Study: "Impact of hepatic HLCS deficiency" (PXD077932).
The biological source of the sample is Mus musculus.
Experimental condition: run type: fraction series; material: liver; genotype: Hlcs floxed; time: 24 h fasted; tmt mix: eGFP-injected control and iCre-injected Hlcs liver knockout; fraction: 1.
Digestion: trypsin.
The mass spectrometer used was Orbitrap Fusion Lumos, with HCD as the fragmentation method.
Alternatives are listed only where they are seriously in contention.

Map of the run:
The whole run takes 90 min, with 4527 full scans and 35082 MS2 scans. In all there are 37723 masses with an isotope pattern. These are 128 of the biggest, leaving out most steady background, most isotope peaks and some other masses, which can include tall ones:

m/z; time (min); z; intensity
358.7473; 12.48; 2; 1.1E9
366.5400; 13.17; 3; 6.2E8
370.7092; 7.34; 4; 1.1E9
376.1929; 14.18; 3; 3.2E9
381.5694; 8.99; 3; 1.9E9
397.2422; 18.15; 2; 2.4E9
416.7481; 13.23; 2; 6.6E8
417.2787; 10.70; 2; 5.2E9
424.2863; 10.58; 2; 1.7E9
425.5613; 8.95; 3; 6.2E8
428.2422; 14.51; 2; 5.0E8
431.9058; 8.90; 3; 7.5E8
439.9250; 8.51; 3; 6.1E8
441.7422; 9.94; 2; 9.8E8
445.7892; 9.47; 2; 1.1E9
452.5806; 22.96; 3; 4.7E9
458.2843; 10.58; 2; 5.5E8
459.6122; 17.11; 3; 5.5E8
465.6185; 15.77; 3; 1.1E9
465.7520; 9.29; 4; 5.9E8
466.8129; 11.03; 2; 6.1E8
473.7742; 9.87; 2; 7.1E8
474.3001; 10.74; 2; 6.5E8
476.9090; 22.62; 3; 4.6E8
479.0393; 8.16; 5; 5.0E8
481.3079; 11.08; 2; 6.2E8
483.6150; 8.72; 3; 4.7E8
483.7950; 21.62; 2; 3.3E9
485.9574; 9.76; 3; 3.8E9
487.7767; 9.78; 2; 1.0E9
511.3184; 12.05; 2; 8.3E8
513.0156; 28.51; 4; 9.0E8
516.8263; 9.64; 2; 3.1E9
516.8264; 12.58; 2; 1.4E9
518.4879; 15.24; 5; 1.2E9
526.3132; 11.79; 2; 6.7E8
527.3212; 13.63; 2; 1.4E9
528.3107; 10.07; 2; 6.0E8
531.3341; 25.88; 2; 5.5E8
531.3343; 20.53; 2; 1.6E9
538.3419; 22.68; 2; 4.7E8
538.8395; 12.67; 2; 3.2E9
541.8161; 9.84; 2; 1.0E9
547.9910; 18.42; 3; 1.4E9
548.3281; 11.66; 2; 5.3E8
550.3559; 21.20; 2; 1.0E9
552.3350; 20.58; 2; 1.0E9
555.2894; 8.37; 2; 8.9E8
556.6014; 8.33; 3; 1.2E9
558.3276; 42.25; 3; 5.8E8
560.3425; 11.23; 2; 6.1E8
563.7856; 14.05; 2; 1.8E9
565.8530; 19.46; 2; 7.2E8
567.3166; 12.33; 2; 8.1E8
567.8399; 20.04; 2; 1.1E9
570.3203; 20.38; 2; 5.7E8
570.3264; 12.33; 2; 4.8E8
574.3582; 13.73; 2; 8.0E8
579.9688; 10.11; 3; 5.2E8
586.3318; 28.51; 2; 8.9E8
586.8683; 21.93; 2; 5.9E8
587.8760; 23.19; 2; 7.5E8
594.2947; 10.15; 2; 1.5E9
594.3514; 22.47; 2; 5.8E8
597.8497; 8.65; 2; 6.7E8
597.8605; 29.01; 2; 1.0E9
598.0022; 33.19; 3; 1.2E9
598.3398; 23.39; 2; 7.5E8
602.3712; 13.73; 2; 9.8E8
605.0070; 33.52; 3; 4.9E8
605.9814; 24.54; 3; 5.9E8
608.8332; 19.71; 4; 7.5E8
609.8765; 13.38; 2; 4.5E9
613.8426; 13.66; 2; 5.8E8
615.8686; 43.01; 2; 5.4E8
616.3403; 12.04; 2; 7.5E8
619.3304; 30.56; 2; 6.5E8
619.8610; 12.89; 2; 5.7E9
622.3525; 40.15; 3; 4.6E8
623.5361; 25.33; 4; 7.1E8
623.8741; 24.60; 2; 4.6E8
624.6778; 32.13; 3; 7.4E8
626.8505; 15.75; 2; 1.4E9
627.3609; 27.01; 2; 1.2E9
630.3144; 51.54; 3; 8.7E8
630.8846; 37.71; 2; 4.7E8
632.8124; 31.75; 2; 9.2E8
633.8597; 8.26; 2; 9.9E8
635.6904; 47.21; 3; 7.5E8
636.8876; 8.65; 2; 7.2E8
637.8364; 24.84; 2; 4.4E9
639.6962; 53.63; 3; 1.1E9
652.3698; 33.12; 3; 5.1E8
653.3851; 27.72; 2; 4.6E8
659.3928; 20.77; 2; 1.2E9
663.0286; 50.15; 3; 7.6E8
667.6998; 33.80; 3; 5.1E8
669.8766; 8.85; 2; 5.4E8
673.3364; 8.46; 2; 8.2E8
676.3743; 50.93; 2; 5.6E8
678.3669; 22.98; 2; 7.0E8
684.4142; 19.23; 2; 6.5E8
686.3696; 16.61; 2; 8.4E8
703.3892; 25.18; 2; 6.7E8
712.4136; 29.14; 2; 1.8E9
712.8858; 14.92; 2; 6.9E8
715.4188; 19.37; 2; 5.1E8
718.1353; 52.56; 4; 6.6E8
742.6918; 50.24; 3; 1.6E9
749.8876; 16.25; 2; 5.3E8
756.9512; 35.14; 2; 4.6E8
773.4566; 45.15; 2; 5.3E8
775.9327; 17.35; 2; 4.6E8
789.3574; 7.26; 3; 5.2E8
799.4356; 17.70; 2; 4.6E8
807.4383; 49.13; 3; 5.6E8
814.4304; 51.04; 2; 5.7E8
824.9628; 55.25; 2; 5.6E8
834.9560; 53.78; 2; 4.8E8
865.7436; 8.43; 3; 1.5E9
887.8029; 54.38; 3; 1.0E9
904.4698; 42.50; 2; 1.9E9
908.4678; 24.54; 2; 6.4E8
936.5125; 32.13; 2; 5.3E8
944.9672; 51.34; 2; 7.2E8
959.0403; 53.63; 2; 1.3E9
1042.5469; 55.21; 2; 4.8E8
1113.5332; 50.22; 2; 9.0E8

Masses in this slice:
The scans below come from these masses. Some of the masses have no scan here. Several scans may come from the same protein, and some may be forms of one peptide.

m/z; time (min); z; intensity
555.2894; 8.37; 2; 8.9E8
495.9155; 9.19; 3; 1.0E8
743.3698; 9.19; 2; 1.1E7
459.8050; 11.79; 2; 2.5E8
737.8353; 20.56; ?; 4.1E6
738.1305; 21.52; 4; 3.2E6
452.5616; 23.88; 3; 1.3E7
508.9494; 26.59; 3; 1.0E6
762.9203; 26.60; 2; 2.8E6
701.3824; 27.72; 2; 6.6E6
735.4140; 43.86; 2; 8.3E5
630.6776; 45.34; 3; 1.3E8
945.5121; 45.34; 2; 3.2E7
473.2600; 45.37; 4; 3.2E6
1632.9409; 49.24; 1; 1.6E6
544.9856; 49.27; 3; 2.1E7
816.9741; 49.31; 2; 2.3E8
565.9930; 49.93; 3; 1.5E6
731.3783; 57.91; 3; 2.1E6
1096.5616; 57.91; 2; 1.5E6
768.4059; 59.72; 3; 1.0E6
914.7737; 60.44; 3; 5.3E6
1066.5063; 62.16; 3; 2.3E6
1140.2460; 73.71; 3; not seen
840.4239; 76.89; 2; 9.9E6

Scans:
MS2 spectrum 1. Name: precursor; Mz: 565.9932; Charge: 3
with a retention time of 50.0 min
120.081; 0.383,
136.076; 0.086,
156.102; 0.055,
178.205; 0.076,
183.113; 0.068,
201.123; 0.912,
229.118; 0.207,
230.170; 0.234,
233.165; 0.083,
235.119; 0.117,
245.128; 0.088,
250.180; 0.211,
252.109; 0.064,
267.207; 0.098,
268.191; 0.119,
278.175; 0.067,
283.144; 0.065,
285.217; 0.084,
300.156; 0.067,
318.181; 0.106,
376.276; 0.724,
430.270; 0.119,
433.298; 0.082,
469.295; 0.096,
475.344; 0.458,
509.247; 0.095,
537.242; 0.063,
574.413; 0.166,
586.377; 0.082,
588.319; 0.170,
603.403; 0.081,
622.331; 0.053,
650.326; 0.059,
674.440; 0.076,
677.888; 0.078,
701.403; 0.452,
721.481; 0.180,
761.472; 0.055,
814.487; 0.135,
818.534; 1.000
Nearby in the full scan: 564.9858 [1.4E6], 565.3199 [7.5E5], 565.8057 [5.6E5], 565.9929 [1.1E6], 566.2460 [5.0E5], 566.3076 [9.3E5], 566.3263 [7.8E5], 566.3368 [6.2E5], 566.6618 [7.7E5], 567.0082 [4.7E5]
Leading candidate: DILADVNHPFVVK(tmt)
Probability: 0.99
Next best: nothing close
Protein: Ribosomal protein S6 kinase alpha-1 (Rps6ka1, P18653)
Peak identities: 120.081 [immonium F]; 201.123 [a2]; 229.118 [b2]; 230.170 [whole tag]; 235.119 [HP internal]; 245.128 [PF internal]; 252.109 [NH internal]; 300.156 [LAD internal]; 376.276 [y1]; 475.344 [y2]; 574.413 [y3]; 677.888 [y10^2+]; 721.481 [y4]; 818.534 [y5]

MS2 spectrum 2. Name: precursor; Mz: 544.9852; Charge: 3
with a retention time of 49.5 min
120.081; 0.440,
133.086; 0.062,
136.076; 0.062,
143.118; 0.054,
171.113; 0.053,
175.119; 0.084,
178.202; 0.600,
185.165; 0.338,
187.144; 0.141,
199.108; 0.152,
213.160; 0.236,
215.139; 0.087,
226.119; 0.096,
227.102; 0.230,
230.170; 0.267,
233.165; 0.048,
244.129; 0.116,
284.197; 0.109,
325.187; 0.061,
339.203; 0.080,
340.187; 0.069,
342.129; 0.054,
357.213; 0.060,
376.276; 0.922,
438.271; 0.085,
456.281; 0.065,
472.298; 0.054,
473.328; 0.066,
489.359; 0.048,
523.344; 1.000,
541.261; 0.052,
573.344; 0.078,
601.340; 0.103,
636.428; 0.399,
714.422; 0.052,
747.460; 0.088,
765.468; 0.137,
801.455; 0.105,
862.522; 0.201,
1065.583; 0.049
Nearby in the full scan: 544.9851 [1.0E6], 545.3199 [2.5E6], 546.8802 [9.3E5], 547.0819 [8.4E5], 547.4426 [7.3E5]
Leading candidate: IVAATLSDPELFK(tmt)
Probability: 0.99
Next best: nothing close
Protein: Aspartate aminotransferase, cytoplasmic (Got1, P05201)
Peak identities: 120.081 [immonium F]; 143.118 [VA-CO internal]; 171.113 [VA internal]; 185.165 [a2]; 187.144 [TL-CO internal]; 199.108 [PE-CO internal]; 213.160 [b2]; 215.139 [TL internal]; 226.119 [AAT-H2O internal]; 227.102 [PE internal]; 230.170 [whole tag]; 244.129 [AAT internal]; 284.197 [b3]; 340.187 [PEL internal]; 342.129 [DPE internal]; 357.213 [AATL internal]; 376.276 [y1]; 438.271 [b5-H2O]; 456.281 [b5]; 523.344 [y2]; 636.428 [y3]; 747.460 [y4-H2O]; 765.468 [y4]; 862.522 [y5]

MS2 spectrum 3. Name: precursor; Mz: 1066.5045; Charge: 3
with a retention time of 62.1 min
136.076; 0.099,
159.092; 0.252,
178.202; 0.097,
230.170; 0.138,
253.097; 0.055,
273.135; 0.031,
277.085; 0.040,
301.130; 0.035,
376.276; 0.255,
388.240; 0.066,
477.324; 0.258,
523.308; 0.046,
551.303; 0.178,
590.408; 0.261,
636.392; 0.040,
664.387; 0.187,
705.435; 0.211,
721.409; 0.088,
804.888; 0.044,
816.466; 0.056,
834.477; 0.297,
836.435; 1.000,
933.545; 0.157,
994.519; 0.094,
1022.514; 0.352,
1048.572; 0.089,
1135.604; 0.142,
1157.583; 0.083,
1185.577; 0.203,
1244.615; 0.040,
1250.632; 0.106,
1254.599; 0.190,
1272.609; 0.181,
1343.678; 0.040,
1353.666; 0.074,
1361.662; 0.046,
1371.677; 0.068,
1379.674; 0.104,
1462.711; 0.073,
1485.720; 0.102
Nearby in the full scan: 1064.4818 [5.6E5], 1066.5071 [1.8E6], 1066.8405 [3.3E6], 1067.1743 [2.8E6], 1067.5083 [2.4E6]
Leading candidate: (tmt)-GTYLGDWYSVNWM(ox)EDSDVEDLTK(tmt)
Probability: 0.99
Next best: nothing close
Protein: Legumain (Lgmn, O89017)
Peak identities: 136.076 [immonium Y]; 159.092 [immonium W]; 230.170 [whole tag]; 273.135 [NW-CO internal]; 277.085 [M(ox)E internal]; 301.130 [NW internal]; 376.276 [y1]; 388.240 [b2]; 477.324 [y2]; 523.308 [a3]; 551.303 [b3]; 590.408 [y3]; 636.392 [a4]; 664.387 [b4]; 705.435 [y4]; 721.409 [b5]; 816.466 [y5-H2O]; 834.477 [y5]; 836.435 [b6]; 933.545 [y6]; 994.519 [a7]; 1022.514 [b7]; 1048.572 [y7]; 1135.604 [y8]; 1157.583 [a8]; 1185.577 [b8]; 1244.615 [a9]; 1250.632 [y9]; 1254.599 [b9-H2O]; 1272.609 [b9]; 1343.678 [a10]; 1353.666 [b10-H2O]; 1361.662 [y10-H2O]; 1371.677 [b10]; 1379.674 [y10]; 1462.711 [y11-CH4SO]; 1485.720 [b11]

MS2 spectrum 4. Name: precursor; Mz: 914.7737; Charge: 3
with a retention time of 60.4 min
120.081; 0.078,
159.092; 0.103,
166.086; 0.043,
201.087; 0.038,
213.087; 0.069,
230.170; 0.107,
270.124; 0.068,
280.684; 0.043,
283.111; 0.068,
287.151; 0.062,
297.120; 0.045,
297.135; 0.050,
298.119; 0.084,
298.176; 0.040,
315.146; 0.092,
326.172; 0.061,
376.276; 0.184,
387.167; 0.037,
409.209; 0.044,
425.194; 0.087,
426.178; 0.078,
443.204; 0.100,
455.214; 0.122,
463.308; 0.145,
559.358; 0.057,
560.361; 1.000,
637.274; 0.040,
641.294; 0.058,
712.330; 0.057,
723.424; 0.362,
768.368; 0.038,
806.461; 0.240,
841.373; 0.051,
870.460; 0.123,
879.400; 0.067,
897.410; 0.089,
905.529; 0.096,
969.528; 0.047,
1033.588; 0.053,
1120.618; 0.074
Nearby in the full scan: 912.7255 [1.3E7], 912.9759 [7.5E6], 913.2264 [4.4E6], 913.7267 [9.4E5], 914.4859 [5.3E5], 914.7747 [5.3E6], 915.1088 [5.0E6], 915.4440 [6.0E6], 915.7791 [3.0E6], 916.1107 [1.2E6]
Leading candidate: QWQPDIEWAEQFSGAVM(ox)YPSK(tmt)
Probability: 0.99
Next best: nothing close
Protein: NADH dehydrogenase [ubiquinone] iron-sulfur protein 2, mitochondrial (Ndufs2, Q91WD5)
Peak identities: 120.081 [immonium F]; 159.092 [immonium W]; 201.087 [AE internal]; 213.087 [PD internal]; 230.170 [whole tag]; 280.684 [y3^2+]; 287.151 [a2]; 297.135 [b2-H2O]; 298.119 [b2-NH3]; 315.146 [b2]; 326.172 [PDI internal]; 376.276 [y1]; 387.167 [EWA internal]; 425.194 [b3-H2O]; 426.178 [b3-NH3]; 443.204 [b3]; 455.214 [PDIE internal]; 463.308 [y2]; 560.361 [y3]; 637.274 [b5-H2O]; 641.294 [PDIEW internal]; 712.330 [PDIEWA internal]; 723.424 [y4]; 768.368 [b6]; 806.461 [y5-CH4SO]; 870.460 [y5]; 879.400 [b7-H2O]; 897.410 [b7]; 905.529 [y6-CH4SO]; 969.528 [y6]; 1033.588 [y8-CH4SO]; 1120.618 [y9-CH4SO]

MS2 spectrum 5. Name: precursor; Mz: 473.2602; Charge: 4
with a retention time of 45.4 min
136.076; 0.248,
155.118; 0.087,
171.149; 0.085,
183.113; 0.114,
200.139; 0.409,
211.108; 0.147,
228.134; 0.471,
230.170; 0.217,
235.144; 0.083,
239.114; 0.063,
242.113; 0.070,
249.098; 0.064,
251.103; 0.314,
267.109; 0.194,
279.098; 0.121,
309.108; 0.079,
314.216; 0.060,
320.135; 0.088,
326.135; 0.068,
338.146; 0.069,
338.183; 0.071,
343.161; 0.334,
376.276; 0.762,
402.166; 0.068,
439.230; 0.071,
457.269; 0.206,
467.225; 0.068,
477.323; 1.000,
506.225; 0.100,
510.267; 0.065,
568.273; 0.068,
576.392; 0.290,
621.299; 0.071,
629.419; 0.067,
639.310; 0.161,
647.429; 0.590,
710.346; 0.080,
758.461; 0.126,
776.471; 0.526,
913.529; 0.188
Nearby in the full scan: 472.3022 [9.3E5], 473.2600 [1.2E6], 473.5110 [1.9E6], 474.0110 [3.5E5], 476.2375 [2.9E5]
Leading candidate: NLDYVATSIHEAVTK(tmt)
Probability: 0.99
Next best: nothing close
Protein: Aspartate aminotransferase, cytoplasmic (Got1, P05201)
Peak identities: 136.076 [immonium Y]; 200.139 [a2]; 211.108 [b2-NH3]; 228.134 [b2]; 230.170 [whole tag]; 239.114 [HE-CO internal]; 249.098 [HE-H2O internal]; 251.103 [DY-CO internal]; 267.109 [HE internal]; 279.098 [DY internal]; 320.135 [HEA-H2O internal]; 326.135 [b3-NH3]; 338.146 [HEA internal]; 338.183 [SIH internal]; 343.161 [b3]; 376.276 [y1]; 439.230 [TSIH internal]; 457.269 [y6^2+]; 467.225 [SIHE internal]; 477.323 [y2]; 506.225 [b4]; 576.392 [y3]; 629.419 [y4-H2O]; 647.429 [y4]; 758.461 [y5-H2O]; 776.471 [y5]; 913.529 [y6]

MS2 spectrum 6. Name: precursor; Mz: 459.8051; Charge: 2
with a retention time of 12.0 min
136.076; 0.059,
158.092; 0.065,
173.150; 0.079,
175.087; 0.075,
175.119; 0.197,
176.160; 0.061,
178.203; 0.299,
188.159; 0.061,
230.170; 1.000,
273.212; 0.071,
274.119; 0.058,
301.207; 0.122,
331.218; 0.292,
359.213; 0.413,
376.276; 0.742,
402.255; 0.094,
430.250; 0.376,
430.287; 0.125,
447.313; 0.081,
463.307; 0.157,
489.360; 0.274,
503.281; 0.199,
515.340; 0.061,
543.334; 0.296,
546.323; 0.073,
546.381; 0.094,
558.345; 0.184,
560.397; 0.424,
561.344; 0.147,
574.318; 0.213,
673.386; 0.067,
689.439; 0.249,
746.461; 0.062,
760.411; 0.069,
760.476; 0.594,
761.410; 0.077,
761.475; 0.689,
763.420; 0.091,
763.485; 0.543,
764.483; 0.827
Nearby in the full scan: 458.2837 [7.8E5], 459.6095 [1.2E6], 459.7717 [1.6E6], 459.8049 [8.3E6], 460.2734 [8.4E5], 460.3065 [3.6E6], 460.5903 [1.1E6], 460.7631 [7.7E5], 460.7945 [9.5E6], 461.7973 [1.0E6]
Leading candidate: no reliable match

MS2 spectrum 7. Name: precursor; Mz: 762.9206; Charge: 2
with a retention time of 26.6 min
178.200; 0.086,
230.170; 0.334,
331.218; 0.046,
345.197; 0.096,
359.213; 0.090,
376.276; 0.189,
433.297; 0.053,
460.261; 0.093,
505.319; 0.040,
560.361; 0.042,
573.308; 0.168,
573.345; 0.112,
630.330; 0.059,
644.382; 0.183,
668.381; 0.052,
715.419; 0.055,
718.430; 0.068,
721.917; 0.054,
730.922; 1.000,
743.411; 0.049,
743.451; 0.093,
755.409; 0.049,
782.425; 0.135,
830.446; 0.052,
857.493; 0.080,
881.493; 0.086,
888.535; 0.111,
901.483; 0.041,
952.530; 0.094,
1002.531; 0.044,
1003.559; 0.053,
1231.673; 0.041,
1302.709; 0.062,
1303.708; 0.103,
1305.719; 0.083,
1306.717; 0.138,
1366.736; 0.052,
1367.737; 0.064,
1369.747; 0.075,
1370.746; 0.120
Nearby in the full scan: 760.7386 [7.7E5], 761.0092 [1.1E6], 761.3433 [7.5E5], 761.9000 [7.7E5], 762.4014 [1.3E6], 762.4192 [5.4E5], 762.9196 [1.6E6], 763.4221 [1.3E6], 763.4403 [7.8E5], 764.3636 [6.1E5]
Leading candidate: (tmt)-DIDGLSATM(ox)K(tmt)
Probability: 0.99
Next best: nothing close
Protein: Mitochondrial potassium channel (Ccdc51, Q3URS9)
Peak identities: 230.170 [whole tag]; 345.197 [b1]; 376.276 [y1]; 560.361 [y3-CH4SO]; 573.308 [b3]; 630.330 [b4]; 715.419 [a5]; 718.430 [y5-CH4SO]; 730.922 [precursor-CH4SO^2+]; 743.411 [b5]; 782.425 [y5]; 830.446 [b6]; 888.535 [y7-CH4SO]; 901.483 [b7]; 952.530 [y7]; 1002.531 [b8]; 1003.559 [y8-CH4SO]
Further peaks fit a co-eluting peptide: (tmt)-ETLAVNYEK(tmt), 2+, precursor 762.94. Ions: 460.261 [b2]; 505.319 [y2]; 573.345 [b3]; 644.382 [b4]; 668.381 [y3]; 743.451 [b5]; 857.493 [b6]; 881.493 [y5]

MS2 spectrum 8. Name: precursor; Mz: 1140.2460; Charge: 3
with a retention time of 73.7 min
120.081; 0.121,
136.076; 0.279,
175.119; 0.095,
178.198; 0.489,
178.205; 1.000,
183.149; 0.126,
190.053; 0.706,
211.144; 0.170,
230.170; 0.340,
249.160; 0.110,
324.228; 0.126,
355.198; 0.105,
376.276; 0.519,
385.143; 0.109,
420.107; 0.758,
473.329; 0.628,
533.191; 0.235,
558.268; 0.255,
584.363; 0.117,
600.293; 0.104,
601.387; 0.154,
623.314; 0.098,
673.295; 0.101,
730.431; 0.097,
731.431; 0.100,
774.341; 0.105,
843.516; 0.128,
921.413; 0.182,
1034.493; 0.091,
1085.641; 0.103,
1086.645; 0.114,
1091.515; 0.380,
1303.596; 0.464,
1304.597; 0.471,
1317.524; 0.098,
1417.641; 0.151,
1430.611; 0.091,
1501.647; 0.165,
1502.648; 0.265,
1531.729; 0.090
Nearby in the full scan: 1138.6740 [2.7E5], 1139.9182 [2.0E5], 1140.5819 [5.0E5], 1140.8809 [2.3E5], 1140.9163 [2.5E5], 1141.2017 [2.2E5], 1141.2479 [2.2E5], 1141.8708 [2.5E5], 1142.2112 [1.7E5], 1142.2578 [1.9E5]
Leading candidate: (ac)-M(ox)DDLFPLIFPSEPAQASGPYVEIIEQPK(tmt)
Probability: 0.90
Next best: nothing close
Protein: Transcription factor p65 (Rela, Q04207)
Peak identities: 120.081 [immonium F]; 136.076 [immonium Y]; 190.053 [b1]; 230.170 [whole tag]; 324.228 [PLI internal]; 376.276 [y1]; 420.107 [b3]; 473.329 [y2]; 533.191 [b4]; 584.363 [y3-NH3]; 601.387 [y3]; 730.431 [y4]; 843.516 [y5]; 1085.641 [y7]; 1086.645 [y7 13C]

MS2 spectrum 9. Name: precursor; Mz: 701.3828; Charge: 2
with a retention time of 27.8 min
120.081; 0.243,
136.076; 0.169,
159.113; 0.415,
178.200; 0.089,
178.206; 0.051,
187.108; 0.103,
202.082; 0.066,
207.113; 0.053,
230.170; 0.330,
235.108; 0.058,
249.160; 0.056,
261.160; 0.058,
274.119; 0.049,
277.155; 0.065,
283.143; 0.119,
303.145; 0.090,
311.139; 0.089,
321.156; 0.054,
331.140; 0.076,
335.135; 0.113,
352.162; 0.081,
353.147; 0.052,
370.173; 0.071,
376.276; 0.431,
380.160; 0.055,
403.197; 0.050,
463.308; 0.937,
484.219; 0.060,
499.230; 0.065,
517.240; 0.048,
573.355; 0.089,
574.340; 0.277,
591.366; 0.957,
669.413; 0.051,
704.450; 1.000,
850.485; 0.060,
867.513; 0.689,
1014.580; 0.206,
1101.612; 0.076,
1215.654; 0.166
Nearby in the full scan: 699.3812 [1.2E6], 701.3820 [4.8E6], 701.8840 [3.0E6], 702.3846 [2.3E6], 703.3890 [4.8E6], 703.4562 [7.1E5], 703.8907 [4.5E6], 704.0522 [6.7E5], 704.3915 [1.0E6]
Leading candidate: SVGGSFYLQSK(tmt)
Probability: 0.99
Next best: nothing close
Protein: Mitochondrial import inner membrane translocase subunit TIM16 (Pam16, Q9CQV1)
Peak identities: 120.081 [immonium F]; 136.076 [immonium Y]; 159.113 [a2]; 187.108 [b2]; 202.082 [GGS internal]; 207.113 [SF-CO internal]; 230.170 [whole tag]; 235.108 [SF internal]; 249.160 [YL-CO internal]; 277.155 [YL internal]; 283.143 [b4-H2O]; 311.139 [FY internal]; 370.173 [b5-H2O]; 376.276 [y1]; 463.308 [y2]; 517.240 [b6-H2O]; 573.355 [y3-H2O]; 574.340 [y3-NH3]; 591.366 [y3]; 704.450 [y4]; 850.485 [y5-NH3]; 867.513 [y5]; 1014.580 [y6]; 1101.612 [y7]; 1215.654 [y9]

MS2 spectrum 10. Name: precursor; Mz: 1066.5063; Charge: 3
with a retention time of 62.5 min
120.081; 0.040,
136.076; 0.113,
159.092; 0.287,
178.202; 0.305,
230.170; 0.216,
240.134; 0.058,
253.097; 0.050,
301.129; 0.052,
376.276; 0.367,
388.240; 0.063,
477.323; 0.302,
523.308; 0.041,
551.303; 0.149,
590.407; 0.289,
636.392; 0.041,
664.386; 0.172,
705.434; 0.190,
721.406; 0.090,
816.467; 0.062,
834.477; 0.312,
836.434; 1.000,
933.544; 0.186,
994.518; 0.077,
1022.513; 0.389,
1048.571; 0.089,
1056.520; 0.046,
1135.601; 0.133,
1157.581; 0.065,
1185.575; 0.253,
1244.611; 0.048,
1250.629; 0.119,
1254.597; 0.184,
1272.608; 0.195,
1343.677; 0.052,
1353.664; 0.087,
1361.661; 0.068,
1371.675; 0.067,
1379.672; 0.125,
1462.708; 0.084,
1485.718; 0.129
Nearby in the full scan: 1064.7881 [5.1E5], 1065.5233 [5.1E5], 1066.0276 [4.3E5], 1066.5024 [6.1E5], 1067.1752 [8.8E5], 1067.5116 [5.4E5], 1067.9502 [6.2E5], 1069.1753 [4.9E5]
Same precursor as scan 3 and at about the same time. The peaks in common include that scan's y3, y4, y5, y6, y7, y8, y9 and y10.
Leading candidate: (tmt)-GTYLGDWYSVNWM(ox)EDSDVEDLTK(tmt)
Probability: 0.99
Next best: nothing close
Protein: Legumain (Lgmn, O89017)
Peak identities: 136.076 [immonium Y]; 159.092 [immonium W]; 230.170 [whole tag]; 301.129 [NW internal]; 376.276 [y1]; 388.240 [b2]; 477.323 [y2]; 523.308 [a3]; 551.303 [b3]; 590.407 [y3]; 636.392 [a4]; 664.386 [b4]; 705.434 [y4]; 721.406 [b5]; 816.467 [y5-H2O]; 834.477 [y5]; 836.434 [b6]; 933.544 [y6]; 994.518 [a7]; 1022.513 [b7]; 1048.571 [y7]; 1135.601 [y8]; 1157.581 [a8]; 1185.575 [b8]; 1244.611 [a9]; 1250.629 [y9]; 1254.597 [b9-H2O]; 1272.608 [b9]; 1343.677 [a10]; 1353.664 [b10-H2O]; 1361.661 [y10-H2O]; 1371.675 [b10]; 1379.672 [y10]; 1462.708 [y11-CH4SO]; 1485.718 [b11]

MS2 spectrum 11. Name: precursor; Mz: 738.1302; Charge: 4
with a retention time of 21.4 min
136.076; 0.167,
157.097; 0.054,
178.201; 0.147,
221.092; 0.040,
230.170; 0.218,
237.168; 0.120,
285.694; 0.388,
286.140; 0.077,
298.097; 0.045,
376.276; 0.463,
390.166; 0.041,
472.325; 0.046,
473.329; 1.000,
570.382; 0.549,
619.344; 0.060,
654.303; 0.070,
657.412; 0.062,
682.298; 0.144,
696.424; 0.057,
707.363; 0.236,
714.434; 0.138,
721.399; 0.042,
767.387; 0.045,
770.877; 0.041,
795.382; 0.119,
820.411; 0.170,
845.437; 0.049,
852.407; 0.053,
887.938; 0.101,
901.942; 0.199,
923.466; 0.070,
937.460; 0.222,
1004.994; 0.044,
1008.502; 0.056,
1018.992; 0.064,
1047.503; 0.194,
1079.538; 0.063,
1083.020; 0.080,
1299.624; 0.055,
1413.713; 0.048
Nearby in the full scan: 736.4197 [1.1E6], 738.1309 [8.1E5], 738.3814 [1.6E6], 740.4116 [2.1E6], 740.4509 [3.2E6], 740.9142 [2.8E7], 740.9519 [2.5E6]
Leading candidate: VGEVC(cam)HITC(cam)K(tmt)PEYAYGAAGSPPK(tmt)
Probability: 0.99
Next best: nothing close
Protein: Peptidyl-prolyl cis-trans isomerase FKBP4 (Fkbp4, P30416)
Peak identities: 136.076 [immonium Y]; 157.097 [b2]; 221.092 [YG internal]; 230.170 [whole tag]; 237.168 [y2^2+]; 285.694 [y3^2+]; 286.140 [b3]; 298.097 [C(cam)H internal]; 376.276 [y1]; 390.166 [PEY internal]; 473.329 [y2]; 570.382 [y3]; 619.344 [TC(cam)K(tmt) internal]; 654.303 [a6]; 657.412 [y4]; 682.298 [b6]; 696.424 [y5-H2O]; 707.363 [b10^2+]; 714.434 [y5]; 767.387 [a7]; 795.382 [b7]; 820.411 [b12^2+]; 901.942 [b13^2+]; 937.460 [b14^2+]; 1018.992 [b15^2+]; 1047.503 [b16^2+]; 1083.020 [b17^2+]; 1413.713 [b10]

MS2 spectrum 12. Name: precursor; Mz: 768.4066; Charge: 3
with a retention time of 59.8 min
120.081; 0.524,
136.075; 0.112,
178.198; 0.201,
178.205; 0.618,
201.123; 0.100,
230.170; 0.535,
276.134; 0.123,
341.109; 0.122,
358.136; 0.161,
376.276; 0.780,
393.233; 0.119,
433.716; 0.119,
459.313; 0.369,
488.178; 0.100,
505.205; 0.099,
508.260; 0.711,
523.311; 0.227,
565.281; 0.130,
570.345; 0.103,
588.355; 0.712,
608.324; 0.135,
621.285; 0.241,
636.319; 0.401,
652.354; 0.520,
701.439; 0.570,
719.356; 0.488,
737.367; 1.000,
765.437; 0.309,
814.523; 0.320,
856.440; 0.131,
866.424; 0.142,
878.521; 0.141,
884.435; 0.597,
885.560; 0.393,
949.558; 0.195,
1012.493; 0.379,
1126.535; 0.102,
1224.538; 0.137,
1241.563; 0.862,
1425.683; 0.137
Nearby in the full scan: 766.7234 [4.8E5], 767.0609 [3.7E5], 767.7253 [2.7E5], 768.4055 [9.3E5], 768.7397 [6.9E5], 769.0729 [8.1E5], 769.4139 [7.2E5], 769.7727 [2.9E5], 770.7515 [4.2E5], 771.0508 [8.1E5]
Leading candidate: (tmt)-YN(deam)GATFQNDIALIEM(ox)K(tmt)
Probability: 0.99
Next best: nothing close
Protein: Complement factor I (Cfi, Q61129)
Peak identities: 120.081 [immonium F]; 136.075 [immonium Y]; 230.170 [whole tag]; 276.134 [FQ internal]; 358.136 [QND internal]; 376.276 [y1]; 393.233 [b1]; 459.313 [y2-CH4SO]; 505.205 [FQND internal]; 508.260 [b2]; 523.311 [y2]; 565.281 [b3]; 588.355 [y3-CH4SO]; 608.324 [a4]; 636.319 [b4]; 652.354 [y3]; 701.439 [y4-CH4SO]; 719.356 [b5-H2O]; 737.367 [b5]; 765.437 [y4]; 814.523 [y5-CH4SO]; 856.440 [a6]; 866.424 [b6-H2O]; 878.521 [y5]; 884.435 [b6]; 885.560 [y6-CH4SO]; 949.558 [y6]; 1012.493 [b7]; 1126.535 [b8]; 1224.538 [b9-NH3]; 1241.563 [b9]; 1425.683 [b11]

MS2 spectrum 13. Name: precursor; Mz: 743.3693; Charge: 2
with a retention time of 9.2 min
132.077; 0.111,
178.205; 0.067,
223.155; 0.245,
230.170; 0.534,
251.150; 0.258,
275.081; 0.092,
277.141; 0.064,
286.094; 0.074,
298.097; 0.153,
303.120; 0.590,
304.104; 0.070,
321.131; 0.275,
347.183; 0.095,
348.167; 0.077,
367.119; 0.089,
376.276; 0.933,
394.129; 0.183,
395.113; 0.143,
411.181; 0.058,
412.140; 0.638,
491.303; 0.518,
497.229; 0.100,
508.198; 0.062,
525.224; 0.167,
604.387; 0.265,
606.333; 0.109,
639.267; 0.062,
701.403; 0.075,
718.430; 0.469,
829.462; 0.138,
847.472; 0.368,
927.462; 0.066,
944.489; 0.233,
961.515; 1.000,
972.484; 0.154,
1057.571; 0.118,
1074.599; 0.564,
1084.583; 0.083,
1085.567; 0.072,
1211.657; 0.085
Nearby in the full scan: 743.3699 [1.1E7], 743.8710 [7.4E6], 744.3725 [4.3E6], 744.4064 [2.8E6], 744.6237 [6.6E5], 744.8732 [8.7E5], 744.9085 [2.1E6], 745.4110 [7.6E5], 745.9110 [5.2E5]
Leading candidate: NC(cam)HLNENIDK(tmt)
Probability: 0.99
Next best: nothing close
Protein: Isopentenyl-diphosphate Delta-isomerase 1 (Idi1, P58044)
Peak identities: 223.155 [HL-CO internal]; 230.170 [whole tag]; 251.150 [HL internal]; 275.081 [b2]; 298.097 [C(cam)H internal]; 376.276 [y1]; 394.129 [b3-H2O]; 395.113 [b3-NH3]; 411.181 [C(cam)HL internal]; 412.140 [b3]; 491.303 [y2]; 497.229 [a4]; 508.198 [b4-NH3]; 525.224 [b4]; 604.387 [y3]; 606.333 [y8^2+]; 639.267 [b5]; 701.403 [y4-NH3]; 718.430 [y4]; 829.462 [y5-H2O]; 847.472 [y5]; 944.489 [y6-NH3]; 961.515 [y6]; 1057.571 [y7-NH3]; 1074.599 [y7]; 1211.657 [y8]

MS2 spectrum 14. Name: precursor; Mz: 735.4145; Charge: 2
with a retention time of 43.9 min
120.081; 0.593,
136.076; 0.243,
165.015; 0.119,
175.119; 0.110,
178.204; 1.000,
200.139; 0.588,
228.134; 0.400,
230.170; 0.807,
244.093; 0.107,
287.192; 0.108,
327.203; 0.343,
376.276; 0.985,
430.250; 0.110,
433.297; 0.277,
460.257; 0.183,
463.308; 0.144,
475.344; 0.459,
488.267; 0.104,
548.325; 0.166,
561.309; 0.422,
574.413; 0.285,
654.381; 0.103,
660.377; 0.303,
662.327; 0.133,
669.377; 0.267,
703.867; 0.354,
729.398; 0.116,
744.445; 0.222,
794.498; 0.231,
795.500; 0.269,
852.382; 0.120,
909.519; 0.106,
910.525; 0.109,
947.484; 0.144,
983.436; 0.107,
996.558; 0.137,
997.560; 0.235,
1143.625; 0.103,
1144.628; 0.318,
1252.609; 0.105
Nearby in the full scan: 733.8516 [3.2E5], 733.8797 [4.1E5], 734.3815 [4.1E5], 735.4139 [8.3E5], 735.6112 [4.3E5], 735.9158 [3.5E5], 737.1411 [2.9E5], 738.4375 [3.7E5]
Leading candidate: NLVFSDGYVVK(tmt)
Probability: 0.99
Next best: nothing close
Protein: Ribosomal protein S6 kinase alpha-1 (Rps6ka1, P18653)
Peak identities: 120.081 [immonium F]; 136.076 [immonium Y]; 200.139 [a2]; 228.134 [b2]; 230.170 [whole tag]; 327.203 [b3]; 376.276 [y1]; 475.344 [y2]; 561.309 [b5]; 574.413 [y3]; 794.498 [y5]; 909.519 [y6]; 910.525 [y6 13C]; 996.558 [y7]; 1143.625 [y8]

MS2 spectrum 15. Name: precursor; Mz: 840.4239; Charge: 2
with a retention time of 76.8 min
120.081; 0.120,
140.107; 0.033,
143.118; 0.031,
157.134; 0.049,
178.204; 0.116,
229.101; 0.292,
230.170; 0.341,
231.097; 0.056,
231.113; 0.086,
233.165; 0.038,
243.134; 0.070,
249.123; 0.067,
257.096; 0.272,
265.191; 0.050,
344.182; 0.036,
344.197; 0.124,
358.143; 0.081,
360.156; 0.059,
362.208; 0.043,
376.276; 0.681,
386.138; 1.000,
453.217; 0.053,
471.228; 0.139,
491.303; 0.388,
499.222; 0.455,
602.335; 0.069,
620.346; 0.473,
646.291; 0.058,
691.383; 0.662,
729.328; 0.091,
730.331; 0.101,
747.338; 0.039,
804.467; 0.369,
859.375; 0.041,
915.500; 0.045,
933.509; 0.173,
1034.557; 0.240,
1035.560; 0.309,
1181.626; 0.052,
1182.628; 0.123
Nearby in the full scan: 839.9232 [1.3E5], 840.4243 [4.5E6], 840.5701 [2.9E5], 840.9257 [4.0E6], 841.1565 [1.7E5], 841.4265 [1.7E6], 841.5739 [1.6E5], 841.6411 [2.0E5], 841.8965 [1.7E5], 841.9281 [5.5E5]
Leading candidate: none found

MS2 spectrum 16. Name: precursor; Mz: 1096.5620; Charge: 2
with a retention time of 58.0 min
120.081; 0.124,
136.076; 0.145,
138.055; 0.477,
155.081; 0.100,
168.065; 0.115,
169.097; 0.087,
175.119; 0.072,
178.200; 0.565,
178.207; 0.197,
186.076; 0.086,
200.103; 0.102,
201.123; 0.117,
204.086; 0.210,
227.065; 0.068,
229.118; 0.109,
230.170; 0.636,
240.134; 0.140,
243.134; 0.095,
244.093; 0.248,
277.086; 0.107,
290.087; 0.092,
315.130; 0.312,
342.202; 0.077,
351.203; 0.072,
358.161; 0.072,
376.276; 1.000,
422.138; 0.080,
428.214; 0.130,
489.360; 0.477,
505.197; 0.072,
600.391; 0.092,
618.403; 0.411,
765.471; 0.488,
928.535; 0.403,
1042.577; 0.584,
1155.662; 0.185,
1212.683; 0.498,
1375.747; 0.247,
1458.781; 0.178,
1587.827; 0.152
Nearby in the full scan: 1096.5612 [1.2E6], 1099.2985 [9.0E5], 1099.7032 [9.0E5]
Leading candidate: IAQDLEM(ox)YGINYFEIK(tmt)
Probability: 0.99
Next best: nothing close
Protein: Ezrin (Ezr, P26040)
Peak identities: 120.081 [immonium F]; 136.076 [immonium Y]; 200.103 [AQ internal]; 201.123 [DL-CO internal]; 229.118 [DL internal]; 230.170 [whole tag]; 243.134 [LE internal]; 244.093 [QD internal]; 277.086 [EM(ox) internal]; 315.130 [AQD internal]; 358.161 [DLE internal]; 376.276 [y1]; 428.214 [b4]; 489.360 [y2]; 505.197 [DLEM(ox) internal]; 600.391 [y3-H2O]; 618.403 [y3]; 765.471 [y4]; 928.535 [y5]; 1042.577 [y6]; 1155.662 [y7]; 1212.683 [y8]; 1375.747 [y9]; 1458.781 [y10-CH4SO]; 1587.827 [y11-CH4SO]

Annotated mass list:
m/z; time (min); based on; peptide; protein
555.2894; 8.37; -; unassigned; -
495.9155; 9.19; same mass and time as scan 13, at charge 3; NC(cam)HLNENIDK(tmt); Idi1
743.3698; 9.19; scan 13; NC(cam)HLNENIDK(tmt); Idi1
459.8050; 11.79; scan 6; unassigned; -
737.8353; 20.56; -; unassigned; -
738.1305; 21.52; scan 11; VGEVC(cam)HITC(cam)K(tmt)PEYAYGAAGSPPK(tmt); Fkbp4
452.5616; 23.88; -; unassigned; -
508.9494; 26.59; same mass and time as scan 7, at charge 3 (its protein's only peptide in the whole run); (tmt)-DIDGLSATM(ox)K(tmt); Ccdc51 (rests on one peptide)
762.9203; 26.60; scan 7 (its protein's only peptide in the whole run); (tmt)-DIDGLSATM(ox)K(tmt); Ccdc51 (rests on one peptide)
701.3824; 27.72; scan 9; SVGGSFYLQSK(tmt); Pam16
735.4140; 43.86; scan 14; NLVFSDGYVVK(tmt); Rps6ka1
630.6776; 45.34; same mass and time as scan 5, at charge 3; NLDYVATSIHEAVTK(tmt); Got1
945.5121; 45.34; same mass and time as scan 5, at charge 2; NLDYVATSIHEAVTK(tmt); Got1
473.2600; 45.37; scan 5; NLDYVATSIHEAVTK(tmt); Got1
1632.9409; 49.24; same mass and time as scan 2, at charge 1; IVAATLSDPELFK(tmt); Got1
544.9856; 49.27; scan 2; IVAATLSDPELFK(tmt); Got1
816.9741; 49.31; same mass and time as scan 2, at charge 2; IVAATLSDPELFK(tmt); Got1
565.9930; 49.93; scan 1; DILADVNHPFVVK(tmt); Rps6ka1
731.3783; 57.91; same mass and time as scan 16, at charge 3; IAQDLEM(ox)YGINYFEIK(tmt); Ezr
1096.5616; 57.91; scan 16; IAQDLEM(ox)YGINYFEIK(tmt); Ezr
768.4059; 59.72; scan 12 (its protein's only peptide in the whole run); (tmt)-YN(deam)GATFQNDIALIEM(ox)K(tmt); Cfi (rests on one peptide)
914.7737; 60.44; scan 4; QWQPDIEWAEQFSGAVM(ox)YPSK(tmt); Ndufs2
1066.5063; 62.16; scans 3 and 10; (tmt)-GTYLGDWYSVNWM(ox)EDSDVEDLTK(tmt); Lgmn
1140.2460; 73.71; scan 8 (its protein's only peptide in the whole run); (ac)-M(ox)DDLFPLIFPSEPAQASGPYVEIIEQPK(tmt); Rela (rests on one peptide)
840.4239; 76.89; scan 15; unassigned; -

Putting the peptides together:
- Scans 1 and 14: 2 peptides of Ribosomal protein S6 kinase alpha-1 (Rps6ka1, P18653). These scans cover residues 114-126 and 400-410 of its 724 residues.
- Scans 2 and 5: 2 peptides of Aspartate aminotransferase, cytoplasmic (Got1, P05201). These scans cover residues 306-318 and 397-411 of its 413 residues.